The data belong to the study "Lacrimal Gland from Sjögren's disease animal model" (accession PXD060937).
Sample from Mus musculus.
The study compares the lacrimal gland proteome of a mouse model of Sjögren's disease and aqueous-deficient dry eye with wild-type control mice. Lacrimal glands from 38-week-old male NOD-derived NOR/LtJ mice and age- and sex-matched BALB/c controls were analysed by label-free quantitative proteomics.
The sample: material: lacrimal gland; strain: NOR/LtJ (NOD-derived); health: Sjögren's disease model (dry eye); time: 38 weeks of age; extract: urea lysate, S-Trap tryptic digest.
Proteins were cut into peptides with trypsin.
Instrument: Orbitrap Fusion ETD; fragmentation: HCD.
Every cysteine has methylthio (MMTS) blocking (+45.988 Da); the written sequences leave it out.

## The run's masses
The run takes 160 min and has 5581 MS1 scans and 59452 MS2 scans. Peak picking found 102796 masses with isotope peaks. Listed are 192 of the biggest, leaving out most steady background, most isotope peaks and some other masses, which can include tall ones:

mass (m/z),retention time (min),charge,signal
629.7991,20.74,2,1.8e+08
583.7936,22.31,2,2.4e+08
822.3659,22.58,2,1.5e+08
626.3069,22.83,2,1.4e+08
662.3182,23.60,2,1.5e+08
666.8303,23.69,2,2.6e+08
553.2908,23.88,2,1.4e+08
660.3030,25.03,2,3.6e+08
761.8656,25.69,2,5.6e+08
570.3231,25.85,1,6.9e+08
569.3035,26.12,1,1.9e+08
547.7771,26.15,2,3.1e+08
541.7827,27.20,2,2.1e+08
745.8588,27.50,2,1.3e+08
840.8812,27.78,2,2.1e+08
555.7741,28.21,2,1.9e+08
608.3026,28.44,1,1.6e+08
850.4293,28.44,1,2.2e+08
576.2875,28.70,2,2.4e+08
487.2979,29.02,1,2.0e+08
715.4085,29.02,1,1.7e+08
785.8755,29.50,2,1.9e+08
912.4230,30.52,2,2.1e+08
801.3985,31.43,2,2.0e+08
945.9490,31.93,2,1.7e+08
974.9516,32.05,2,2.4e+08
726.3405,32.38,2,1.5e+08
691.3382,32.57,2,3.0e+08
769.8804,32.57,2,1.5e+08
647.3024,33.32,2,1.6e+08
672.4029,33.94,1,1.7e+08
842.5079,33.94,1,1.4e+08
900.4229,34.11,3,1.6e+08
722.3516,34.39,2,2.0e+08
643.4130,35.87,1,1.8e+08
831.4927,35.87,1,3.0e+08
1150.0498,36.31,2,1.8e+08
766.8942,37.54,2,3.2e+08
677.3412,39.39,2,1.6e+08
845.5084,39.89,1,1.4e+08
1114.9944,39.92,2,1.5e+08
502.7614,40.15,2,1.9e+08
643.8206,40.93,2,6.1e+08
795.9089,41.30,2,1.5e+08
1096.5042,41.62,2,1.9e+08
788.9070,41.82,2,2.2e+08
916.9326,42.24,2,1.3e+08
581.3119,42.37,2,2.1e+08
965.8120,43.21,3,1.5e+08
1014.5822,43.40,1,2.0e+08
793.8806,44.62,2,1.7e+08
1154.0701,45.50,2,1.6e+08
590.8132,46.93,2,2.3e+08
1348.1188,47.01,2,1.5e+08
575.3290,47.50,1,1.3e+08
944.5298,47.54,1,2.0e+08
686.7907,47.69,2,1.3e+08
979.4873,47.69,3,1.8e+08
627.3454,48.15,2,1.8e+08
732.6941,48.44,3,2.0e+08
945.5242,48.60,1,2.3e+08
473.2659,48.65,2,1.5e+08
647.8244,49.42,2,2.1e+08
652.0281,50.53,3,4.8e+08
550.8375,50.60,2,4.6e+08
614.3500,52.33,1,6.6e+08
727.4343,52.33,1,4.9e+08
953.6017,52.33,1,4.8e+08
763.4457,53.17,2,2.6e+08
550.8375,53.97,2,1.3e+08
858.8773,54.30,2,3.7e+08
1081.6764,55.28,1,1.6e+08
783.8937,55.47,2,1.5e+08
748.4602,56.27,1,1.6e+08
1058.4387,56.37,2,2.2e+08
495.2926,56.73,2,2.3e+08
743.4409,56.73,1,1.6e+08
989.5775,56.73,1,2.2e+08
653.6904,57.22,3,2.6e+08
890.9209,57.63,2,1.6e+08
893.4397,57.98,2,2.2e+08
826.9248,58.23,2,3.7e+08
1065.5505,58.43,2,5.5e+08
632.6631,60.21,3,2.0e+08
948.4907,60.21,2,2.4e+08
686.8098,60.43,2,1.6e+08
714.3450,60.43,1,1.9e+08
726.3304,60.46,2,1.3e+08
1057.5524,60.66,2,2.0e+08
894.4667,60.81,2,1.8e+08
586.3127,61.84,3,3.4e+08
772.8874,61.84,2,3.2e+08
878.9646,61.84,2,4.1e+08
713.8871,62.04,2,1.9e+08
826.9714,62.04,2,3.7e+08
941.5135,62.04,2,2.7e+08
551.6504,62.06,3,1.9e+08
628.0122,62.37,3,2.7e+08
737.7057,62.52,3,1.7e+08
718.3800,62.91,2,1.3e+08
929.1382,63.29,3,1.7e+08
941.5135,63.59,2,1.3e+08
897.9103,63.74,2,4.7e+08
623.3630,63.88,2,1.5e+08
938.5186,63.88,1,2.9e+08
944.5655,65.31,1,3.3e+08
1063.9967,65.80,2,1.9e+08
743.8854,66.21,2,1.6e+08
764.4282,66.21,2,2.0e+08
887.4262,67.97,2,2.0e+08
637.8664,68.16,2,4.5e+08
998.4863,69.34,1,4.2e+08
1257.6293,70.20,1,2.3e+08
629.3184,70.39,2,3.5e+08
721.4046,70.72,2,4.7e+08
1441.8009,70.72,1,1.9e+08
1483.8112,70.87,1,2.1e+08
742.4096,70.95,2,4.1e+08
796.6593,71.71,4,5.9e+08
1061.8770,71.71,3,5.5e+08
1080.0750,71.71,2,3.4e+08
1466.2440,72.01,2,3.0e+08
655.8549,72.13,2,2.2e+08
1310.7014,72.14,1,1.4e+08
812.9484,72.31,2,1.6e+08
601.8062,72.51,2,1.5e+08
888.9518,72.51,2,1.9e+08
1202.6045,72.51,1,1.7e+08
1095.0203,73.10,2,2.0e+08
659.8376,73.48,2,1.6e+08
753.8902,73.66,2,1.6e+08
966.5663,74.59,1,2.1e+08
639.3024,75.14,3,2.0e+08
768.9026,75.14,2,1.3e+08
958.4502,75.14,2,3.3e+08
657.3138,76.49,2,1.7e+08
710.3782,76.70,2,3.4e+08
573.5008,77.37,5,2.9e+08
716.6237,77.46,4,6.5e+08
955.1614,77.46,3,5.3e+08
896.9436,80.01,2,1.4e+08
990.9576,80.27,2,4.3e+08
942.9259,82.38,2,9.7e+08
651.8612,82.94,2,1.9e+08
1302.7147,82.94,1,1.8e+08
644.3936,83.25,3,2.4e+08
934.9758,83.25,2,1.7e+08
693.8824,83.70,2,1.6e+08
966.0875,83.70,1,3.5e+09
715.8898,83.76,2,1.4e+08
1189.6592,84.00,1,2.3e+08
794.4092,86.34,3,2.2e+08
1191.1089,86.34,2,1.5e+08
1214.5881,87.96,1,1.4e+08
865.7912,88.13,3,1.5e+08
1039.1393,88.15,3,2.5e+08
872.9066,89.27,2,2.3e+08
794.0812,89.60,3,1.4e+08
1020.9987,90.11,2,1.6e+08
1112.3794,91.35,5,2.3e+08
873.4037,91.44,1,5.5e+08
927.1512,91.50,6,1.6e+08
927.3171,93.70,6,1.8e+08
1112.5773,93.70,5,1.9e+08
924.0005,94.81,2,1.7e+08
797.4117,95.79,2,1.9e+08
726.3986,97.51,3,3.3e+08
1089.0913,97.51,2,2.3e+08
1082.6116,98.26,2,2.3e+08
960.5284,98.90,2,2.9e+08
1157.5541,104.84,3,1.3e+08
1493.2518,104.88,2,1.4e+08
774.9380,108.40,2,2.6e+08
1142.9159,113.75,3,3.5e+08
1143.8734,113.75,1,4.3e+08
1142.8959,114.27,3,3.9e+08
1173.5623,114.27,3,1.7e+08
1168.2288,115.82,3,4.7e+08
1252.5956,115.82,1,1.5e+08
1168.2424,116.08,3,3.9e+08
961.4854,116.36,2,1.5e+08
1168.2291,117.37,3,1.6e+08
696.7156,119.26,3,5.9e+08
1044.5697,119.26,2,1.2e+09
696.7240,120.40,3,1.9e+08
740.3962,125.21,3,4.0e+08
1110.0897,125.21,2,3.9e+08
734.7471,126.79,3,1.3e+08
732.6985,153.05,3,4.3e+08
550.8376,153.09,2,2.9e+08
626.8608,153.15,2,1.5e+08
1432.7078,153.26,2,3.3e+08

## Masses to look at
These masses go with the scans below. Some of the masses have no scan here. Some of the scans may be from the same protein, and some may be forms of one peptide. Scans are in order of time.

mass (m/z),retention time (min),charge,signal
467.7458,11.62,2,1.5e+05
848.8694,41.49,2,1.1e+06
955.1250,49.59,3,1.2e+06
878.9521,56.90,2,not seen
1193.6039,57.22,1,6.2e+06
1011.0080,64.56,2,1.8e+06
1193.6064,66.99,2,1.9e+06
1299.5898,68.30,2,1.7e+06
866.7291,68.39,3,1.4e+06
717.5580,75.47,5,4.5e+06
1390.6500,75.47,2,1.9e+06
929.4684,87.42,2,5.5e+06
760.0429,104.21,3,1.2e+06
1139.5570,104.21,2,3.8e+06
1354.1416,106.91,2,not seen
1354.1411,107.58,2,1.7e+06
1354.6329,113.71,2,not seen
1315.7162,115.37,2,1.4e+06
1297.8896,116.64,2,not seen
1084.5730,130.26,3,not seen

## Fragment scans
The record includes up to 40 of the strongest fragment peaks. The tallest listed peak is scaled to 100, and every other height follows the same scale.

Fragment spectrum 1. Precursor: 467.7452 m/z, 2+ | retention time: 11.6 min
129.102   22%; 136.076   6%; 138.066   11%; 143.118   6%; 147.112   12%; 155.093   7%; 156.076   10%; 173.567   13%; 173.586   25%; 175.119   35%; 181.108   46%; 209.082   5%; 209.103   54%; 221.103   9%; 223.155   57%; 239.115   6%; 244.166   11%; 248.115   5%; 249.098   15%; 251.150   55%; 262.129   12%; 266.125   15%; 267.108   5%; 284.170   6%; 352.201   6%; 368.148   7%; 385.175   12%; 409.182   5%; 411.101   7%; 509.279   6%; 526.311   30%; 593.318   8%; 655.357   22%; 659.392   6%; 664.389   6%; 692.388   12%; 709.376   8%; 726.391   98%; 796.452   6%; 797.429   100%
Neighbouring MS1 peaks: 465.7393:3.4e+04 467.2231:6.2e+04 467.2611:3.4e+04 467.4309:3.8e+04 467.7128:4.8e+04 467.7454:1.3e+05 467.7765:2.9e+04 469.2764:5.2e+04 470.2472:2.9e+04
Ranked matches:
1. HAAEHTLR (confidence 99%)
Peak assignments: y1 175.119, y4 526.311, y5 655.357, y6 726.391, y7 797.429, b2 209.103, b4 409.182, y4-NH3 509.279, y6-NH3 709.376, b3-H2O 262.129, a2 181.108, int. HT-H2O 221.103, int. HT 239.115, int. EH-H2O 249.098, int. EH 267.108, int. HTL 352.201

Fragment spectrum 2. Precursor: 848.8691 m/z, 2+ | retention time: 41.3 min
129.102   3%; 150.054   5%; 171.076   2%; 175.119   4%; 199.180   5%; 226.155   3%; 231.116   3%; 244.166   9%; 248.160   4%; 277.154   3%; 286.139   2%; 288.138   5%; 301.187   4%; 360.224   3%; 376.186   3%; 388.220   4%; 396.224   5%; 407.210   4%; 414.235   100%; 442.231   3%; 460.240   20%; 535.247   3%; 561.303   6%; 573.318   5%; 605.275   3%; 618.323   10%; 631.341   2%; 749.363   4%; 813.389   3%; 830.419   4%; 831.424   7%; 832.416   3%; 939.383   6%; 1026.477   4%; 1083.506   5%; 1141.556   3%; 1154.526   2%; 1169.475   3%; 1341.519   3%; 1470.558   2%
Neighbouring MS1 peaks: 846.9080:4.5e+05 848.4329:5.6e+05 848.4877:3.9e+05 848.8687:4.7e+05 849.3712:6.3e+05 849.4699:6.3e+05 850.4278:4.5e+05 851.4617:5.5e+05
Ranked matches:
1. LLEGDTEGTMDGSESR (confidence 90%)
Peak assignments: y1 175.119, y5 535.247, y9 939.383, y11 1169.475, y13 1341.519, y14 1470.558, a2 199.180

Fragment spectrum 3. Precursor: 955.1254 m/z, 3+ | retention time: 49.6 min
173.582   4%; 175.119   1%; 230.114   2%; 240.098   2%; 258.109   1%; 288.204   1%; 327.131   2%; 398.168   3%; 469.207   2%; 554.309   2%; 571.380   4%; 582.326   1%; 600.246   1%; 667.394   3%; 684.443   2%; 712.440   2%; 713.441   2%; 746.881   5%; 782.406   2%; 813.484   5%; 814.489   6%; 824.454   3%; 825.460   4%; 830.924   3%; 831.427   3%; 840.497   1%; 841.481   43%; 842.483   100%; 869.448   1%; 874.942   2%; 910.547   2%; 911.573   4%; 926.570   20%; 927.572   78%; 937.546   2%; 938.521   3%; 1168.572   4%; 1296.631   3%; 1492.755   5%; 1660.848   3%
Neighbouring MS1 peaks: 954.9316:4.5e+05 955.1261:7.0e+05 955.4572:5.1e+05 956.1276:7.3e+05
Ranked matches:
1. EQSAAMAQEVASPAPVQGNQSDIHELR (confidence 90%)
Peak assignments: y1 175.119, y2 288.204, y4 554.309, y5 667.394, y7 869.448, y10 1168.572, y11 1296.631, y13 1492.755, y13^2 746.881, y15 1660.848, y15^2 830.924, b2 258.109, b2-H2O 240.098, b3-H2O 327.131, b4-H2O 398.168, b5-H2O 469.207, b6-H2O 600.246, a2 230.114, y15^2 M+1 831.427

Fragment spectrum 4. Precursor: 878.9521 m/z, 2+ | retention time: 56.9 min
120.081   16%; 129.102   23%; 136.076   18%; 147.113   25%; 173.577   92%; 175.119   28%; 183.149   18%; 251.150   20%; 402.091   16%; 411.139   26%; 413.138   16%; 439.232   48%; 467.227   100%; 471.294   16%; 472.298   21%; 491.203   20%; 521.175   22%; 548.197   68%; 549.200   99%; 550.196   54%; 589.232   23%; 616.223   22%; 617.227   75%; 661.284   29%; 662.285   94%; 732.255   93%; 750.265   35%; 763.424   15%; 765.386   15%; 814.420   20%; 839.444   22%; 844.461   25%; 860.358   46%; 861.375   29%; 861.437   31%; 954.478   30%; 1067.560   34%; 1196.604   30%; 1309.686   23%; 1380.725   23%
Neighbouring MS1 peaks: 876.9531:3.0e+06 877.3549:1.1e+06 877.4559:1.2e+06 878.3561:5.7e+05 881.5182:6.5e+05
Ranked matches:
1. TFQALEIDLQAQHSR (confidence 90%)
Peak assignments: y1 175.119, y7 839.444, y8 954.478, y9 1067.560, y10 1196.604, y11 1309.686, y12 1380.725, immonium F 120.081

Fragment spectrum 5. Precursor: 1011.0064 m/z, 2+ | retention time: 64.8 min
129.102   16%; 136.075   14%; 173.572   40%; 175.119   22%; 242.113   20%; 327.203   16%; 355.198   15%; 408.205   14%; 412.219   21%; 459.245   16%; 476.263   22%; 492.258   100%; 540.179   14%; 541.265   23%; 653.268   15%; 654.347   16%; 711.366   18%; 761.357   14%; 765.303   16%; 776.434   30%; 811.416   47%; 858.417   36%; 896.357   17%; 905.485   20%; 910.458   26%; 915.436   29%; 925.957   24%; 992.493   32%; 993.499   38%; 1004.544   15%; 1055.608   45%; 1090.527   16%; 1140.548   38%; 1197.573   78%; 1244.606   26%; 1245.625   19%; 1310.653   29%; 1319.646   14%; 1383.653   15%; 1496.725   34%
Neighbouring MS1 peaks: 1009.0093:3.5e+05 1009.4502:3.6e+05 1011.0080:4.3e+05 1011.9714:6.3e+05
Ranked matches:
1. GLP(+15.99)GALGEIGPQGPPGDP(+15.99)GFR (confidence 60%)
2. GLP(+15.99)GALGEIGPQGPP(+15.99)GDPGFR (confidence 10%)
Peak assignments, assuming the first: y1 175.119, y4 492.258, y7 761.357, y8 858.417, y9 915.436, y11 1140.548, y12 1197.573, y13 1310.653, y15 1496.725, y19^2 925.957, b5 412.219, b8 711.366, int. P(+15.99)GA 242.113, int. LP(+15.99)GA 355.198, int. P(+15.99)GALGE 541.265

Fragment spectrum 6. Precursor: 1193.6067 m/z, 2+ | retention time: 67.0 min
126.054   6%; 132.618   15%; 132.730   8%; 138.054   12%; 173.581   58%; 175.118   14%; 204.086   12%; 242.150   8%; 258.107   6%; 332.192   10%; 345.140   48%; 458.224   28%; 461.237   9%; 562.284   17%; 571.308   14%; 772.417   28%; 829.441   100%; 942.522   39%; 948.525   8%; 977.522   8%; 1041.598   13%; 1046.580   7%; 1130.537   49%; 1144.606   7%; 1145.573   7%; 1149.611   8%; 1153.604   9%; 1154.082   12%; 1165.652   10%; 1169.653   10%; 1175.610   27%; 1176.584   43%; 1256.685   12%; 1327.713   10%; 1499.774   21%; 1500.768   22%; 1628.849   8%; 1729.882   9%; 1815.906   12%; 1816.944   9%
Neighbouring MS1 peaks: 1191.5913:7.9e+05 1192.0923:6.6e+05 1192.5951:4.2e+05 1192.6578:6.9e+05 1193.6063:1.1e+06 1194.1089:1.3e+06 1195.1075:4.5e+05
Ranked matches:
1. SEQLLSTQGDASQVIGPLTEGQK (confidence 99%)
Peak assignments: y3 332.192, y4 461.237, y5 562.284, y7 772.417, y8 829.441, y9 942.522, y10 1041.598, y11 1169.653, y12 1256.685, y13 1327.713, y15 1499.774, y18 1815.906, b3 345.140, b4 458.224, b5 571.308, b11 1130.537, int. QL 242.150, int. EQ 258.107, y15 M+1 1500.768

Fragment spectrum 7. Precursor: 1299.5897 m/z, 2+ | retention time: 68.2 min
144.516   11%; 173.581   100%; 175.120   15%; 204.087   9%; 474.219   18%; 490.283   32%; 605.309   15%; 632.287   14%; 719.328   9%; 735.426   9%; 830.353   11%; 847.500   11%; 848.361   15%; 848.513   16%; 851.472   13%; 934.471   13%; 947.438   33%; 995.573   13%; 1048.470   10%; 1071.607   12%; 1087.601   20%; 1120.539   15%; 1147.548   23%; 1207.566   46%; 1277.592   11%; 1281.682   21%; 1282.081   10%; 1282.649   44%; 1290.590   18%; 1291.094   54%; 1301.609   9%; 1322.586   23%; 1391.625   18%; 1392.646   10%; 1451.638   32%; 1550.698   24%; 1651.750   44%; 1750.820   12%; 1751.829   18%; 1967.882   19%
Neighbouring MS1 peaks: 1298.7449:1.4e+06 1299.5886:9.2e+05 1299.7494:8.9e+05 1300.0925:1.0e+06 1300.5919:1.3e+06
Ranked matches:
1. KTEDSASEVTVEDSGESLEDLMAR (confidence 99%)
Peak assignments: y1 175.120, y4 490.283, y5 605.309, y8 934.471, y10 1120.539, y11 1207.566, y12 1322.586, y13 1451.638, y14 1550.698, y15 1651.750, y16 1750.820, b4 474.219, b6 632.287, b7 719.328, b8 848.361, b9 947.438, b10 1048.470, b11 1147.548, b13 1391.625, b8-H2O 830.353, prec-H2O^2 1290.590, prec-NH3^2 1291.094, y16 M+1 1751.829

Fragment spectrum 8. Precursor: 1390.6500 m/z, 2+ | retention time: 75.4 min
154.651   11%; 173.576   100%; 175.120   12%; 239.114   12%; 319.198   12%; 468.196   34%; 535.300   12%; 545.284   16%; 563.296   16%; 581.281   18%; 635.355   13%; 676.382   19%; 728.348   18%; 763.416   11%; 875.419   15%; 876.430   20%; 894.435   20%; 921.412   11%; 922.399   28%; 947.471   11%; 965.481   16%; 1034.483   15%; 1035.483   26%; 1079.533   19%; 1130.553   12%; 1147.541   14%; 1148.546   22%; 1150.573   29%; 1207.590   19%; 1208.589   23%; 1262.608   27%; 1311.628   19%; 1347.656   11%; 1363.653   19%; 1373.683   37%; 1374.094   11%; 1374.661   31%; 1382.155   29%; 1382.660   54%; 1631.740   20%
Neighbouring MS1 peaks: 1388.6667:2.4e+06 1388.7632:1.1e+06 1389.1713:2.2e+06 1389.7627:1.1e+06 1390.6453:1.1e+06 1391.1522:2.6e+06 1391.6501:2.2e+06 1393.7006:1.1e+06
Ranked matches:
1. HTGPGILSMANAGPNTNGSQFFICTAK (confidence 99%)
Peak assignments: y3 319.198, y4 468.196, y5 581.281, y6 728.348, y7 875.419, y10 1147.541, b2 239.114, b6 563.296, b7 676.382, b8 763.416, b10 965.481, b11 1079.533, b12 1150.573, b13 1207.590, y25-H2O^2 1262.608, b6-H2O 545.284, b9-H2O 876.430, b10-H2O 947.471, b23-NH3^2 1148.546, a6 535.300, prec-NH3^2 1382.155, b13 M+1 1208.589, prec-NH3^2 M+1 1382.660

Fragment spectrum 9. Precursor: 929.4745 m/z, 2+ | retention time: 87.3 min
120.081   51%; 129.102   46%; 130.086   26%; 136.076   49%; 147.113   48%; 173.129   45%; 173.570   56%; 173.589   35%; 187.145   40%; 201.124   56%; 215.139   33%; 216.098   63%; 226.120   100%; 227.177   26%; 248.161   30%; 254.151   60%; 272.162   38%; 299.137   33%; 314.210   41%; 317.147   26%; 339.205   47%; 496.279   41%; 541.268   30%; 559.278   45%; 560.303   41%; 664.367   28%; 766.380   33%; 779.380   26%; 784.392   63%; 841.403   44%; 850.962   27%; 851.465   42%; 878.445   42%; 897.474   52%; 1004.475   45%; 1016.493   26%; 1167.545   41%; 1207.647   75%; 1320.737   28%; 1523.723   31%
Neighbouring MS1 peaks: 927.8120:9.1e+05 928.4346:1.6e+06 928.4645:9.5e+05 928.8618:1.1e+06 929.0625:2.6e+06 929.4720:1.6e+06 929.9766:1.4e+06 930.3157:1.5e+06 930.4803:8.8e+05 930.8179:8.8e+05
Ranked matches: not identified

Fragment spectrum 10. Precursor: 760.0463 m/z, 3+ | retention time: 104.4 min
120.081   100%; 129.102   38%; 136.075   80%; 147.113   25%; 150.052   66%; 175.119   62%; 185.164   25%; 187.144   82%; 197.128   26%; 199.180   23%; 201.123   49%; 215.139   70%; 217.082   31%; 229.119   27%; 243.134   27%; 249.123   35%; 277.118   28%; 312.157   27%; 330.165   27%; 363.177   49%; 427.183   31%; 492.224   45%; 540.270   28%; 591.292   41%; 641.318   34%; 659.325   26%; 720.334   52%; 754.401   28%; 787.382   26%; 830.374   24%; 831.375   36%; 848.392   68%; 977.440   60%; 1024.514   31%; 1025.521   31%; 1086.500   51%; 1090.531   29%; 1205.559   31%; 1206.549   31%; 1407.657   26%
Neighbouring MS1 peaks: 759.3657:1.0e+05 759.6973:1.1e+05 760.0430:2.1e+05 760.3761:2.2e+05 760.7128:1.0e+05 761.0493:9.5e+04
Ranked matches:
1. TLDDLTIVTTDLEQEVEGMR (confidence 90%)
Peak assignments: y1 175.119, y3 363.177, y4 492.224, y5 591.292, y6 720.334, y7 848.392, y8 977.440, b2 215.139, b3 330.165, b6 659.325, b2-H2O 197.128, b3-H2O 312.157, b4-H2O 427.183, b5-H2O 540.270, b6-H2O 641.318, b7-H2O 754.401, a2 187.144, int. VT 201.123, int. TD 217.082, int. LD 229.119, int. LE 243.134

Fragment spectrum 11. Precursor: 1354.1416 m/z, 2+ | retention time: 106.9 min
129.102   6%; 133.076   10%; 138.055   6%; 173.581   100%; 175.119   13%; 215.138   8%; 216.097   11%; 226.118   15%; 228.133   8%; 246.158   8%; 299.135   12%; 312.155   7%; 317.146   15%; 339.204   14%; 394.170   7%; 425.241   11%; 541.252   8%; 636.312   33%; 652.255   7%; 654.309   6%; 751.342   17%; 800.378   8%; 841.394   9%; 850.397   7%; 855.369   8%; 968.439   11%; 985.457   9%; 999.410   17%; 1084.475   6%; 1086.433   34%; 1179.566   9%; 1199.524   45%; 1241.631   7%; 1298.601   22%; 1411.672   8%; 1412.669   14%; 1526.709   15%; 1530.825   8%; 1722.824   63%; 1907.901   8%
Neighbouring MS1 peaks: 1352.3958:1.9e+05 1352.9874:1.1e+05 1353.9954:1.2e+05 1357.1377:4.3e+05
Ranked matches:
1. ISNGGLEEGQPVDLVLSCVDNFEAR (confidence 99%)
Peak assignments: y1 175.119, y2 246.158, y5 636.312, y6 751.342, y7 850.397, y8 999.410, y9 1086.433, y10 1199.524, y11 1298.601, y12 1411.672, y13 1526.709, y15 1722.824, y17 1907.901, b8 800.378, b10 985.457, b7-NH3 654.309, b10-NH3 968.439, int. QP 226.118, int. GGL 228.133, int. PVD 312.155, int. PVDL 425.241

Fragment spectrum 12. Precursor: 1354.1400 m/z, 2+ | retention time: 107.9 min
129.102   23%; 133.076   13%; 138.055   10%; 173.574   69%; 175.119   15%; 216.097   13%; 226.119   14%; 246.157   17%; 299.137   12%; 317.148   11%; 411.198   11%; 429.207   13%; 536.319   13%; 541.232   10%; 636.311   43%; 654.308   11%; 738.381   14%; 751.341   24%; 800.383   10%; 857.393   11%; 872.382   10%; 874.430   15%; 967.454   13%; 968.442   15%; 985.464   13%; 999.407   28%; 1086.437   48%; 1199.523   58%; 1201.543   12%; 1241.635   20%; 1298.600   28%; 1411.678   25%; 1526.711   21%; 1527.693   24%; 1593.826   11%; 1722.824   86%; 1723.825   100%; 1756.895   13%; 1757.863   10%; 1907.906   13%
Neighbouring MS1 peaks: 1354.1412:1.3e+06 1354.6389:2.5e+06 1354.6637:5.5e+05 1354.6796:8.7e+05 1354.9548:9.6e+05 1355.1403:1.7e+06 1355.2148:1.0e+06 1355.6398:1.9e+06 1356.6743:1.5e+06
Same precursor as scan 11. Shared peaks include that scan's y8, y9, y10, y11, y12, y13, y15 and y17.
Ranked matches:
1. ISNGGLEEGQPVDLVLSCVDNFEAR (confidence 99%)
Peak assignments: y1 175.119, y2 246.157, y5 636.311, y6 751.341, y8 999.407, y9 1086.437, y10 1199.523, y11 1298.600, y12 1411.678, y13 1526.711, y15 1722.824, y17 1907.906, b5 429.207, b8 800.383, b10 985.464, b5-H2O 411.198, b7-NH3 654.308, b10-H2O 967.454, b10-NH3 968.442, int. QP 226.119, y15 M+1 1723.825

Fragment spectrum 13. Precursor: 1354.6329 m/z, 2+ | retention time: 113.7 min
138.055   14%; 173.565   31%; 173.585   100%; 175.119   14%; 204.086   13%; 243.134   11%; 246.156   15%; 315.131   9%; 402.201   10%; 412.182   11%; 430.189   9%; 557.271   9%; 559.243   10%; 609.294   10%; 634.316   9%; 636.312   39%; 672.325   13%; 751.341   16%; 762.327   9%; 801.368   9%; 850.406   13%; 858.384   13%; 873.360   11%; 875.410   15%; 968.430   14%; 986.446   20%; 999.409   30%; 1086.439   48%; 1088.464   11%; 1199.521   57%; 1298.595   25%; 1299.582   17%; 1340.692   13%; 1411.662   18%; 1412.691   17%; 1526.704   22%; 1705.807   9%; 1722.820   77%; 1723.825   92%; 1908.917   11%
Compared with scan 11, the neutral mass is about 0.98 Da heavier. Shared peaks include scan 11's y7, y8, y9, y10, y11, y12, y13 and y15. Shifted by that mass: that scan's b8 to 801.368, b10 to 986.446.
Ranked matches:
1. ISN(+0.98)GGLEEGQPVDLVLSCVDNFEAR (confidence 90%)
Peak assignments: y1 175.119, y2 246.156, y5 636.312, y6 751.341, y7 850.406, y8 999.409, y9 1086.439, y10 1199.521, y11 1298.595, y12 1411.662, y13 1526.704, y15 1722.820, b5 430.189, b7 672.325, b8 801.368, b9 858.384, b10 986.446, y15-NH3 1705.807, b5-H2O 412.182, b10-H2O 968.430, a5 402.201, int. LE 243.134, int. EGQ 315.131, y15 M+1 1723.825

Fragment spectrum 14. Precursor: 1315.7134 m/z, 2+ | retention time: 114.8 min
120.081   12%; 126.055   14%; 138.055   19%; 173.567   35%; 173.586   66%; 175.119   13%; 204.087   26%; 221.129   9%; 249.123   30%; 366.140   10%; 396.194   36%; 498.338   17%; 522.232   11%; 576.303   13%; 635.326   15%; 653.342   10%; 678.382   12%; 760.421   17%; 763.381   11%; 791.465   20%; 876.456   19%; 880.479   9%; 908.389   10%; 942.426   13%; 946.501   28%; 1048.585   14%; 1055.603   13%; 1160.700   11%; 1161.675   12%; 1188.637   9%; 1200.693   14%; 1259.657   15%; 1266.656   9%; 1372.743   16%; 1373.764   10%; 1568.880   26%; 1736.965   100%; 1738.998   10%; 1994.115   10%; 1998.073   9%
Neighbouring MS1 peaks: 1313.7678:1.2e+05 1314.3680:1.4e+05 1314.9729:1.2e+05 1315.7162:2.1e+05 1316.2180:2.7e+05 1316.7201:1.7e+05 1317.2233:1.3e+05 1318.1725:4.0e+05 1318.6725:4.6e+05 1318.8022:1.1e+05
Ranked matches:
1. TFFLQSGLPAPVLAEIWALSDLNK (confidence 90%)
Peak assignments: y5 576.303, y7 760.421, y8 946.501, y10 1188.637, y11 1259.657, y12 1372.743, y14 1568.880, y16 1736.965, y19 1994.115, b2 249.123, b3 396.194, b7-H2O 763.381, b8-H2O 876.456, a2 221.129, immonium F 120.081

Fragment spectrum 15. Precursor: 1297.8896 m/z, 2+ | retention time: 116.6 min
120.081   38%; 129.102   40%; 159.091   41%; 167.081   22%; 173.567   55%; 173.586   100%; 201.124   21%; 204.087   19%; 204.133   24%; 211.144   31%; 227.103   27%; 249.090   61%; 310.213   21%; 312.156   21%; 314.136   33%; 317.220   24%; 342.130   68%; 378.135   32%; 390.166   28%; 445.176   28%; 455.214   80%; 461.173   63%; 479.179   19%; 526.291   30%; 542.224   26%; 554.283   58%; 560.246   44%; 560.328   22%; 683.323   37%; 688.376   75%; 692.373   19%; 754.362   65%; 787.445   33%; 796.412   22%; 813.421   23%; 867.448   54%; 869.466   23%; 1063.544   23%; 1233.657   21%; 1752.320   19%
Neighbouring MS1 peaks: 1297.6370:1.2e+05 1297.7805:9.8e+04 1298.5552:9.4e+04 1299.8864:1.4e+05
Ranked matches: not identified

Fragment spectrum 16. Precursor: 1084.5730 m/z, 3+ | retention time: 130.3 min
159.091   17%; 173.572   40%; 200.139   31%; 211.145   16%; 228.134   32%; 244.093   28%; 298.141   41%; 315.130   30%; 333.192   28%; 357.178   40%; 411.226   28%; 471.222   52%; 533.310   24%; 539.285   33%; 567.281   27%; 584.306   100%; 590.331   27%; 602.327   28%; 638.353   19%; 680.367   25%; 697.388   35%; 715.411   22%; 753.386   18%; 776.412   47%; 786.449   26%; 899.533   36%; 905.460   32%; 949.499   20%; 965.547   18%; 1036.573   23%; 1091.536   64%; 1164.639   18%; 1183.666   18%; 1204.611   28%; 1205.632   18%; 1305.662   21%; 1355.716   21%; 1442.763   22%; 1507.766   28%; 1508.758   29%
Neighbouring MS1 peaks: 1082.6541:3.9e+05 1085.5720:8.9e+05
Ranked matches:
1. NIENIIPAEIPLAQEVTTTLWEWGSIWK (confidence 99%)
Peak assignments: y2 333.192, y4 533.310, y5 590.331, y6 776.412, y7 905.460, y8 1091.536, y9 1204.611, y10 1305.662, y12 1507.766, b2 228.134, b3 357.178, b4 471.222, b5 584.306, b6 697.388, b5-NH3 567.281, b6-NH3 680.367, a2 200.139, int. IP 211.145, int. EN 244.093, int. PAE 298.141, int. IPAE 411.226, int. PLAQE 539.285, int. PLAQEV 638.353, immonium W 159.091, y12 M+1 1508.758

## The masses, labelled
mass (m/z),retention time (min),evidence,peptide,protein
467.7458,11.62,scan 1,HAAEHTLR,Uba5
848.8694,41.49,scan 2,LLEGDTEGTMDGSESR,"Krt23 (or a close relative), a contaminant"
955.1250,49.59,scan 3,EQSAAMAQEVASPAPVQGNQSDIHELR,"Krt23 (or a close relative), a contaminant"
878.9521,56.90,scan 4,TFQALEIDLQAQHSR,"Krt23 (or a close relative), a contaminant"
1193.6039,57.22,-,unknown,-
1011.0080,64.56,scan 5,GLP(+15.99)GALGEIGPQGPPGDP(+15.99)GFR (uncertain),"Col4a2, if the peptide is right"
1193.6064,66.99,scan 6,SEQLLSTQGDASQVIGPLTEGQK,Cog5
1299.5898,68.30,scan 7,KTEDSASEVTVEDSGESLEDLMAR,Uba5
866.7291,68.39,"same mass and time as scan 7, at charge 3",KTEDSASEVTVEDSGESLEDLMAR,Uba5
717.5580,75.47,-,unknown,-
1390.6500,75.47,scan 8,HTGPGILSMANAGPNTNGSQFFICTAK,Ppia
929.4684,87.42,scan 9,unknown,-
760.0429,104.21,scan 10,TLDDLTIVTTDLEQEVEGMR,"Krt23 (or a close relative), a contaminant"
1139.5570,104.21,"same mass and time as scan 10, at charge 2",TLDDLTIVTTDLEQEVEGMR,"Krt23 (or a close relative), a contaminant"
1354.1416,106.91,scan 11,ISNGGLEEGQPVDLVLSCVDNFEAR,Uba5
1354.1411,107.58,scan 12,ISNGGLEEGQPVDLVLSCVDNFEAR,Uba5
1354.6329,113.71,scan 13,ISN(+0.98)GGLEEGQPVDLVLSCVDNFEAR,Uba5
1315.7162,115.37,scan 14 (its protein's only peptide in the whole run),TFFLQSGLPAPVLAEIWALSDLNK,Itsn2 (rests on one peptide)
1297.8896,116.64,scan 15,unknown,-
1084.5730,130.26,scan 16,NIENIIPAEIPLAQEVTTTLWEWGSIWK,Dock2

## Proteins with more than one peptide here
- Scans 1, 7, 11, 12 and 13: 3 peptides of Ubiquitin-like modifier-activating enzyme 5 (Uba5, Q8VE47). These scans cover residues 127-134, 162-186 and 376-399 of its 403 residues.
- Scans 2, 3, 4 and 10: 4 peptides of Keratin, type I cytoskeletal 23 (Krt23, Q99PS0), a common contaminant. These scans cover residues 181-200, 265-291, 293-307 and 374-389 of its 422 residues.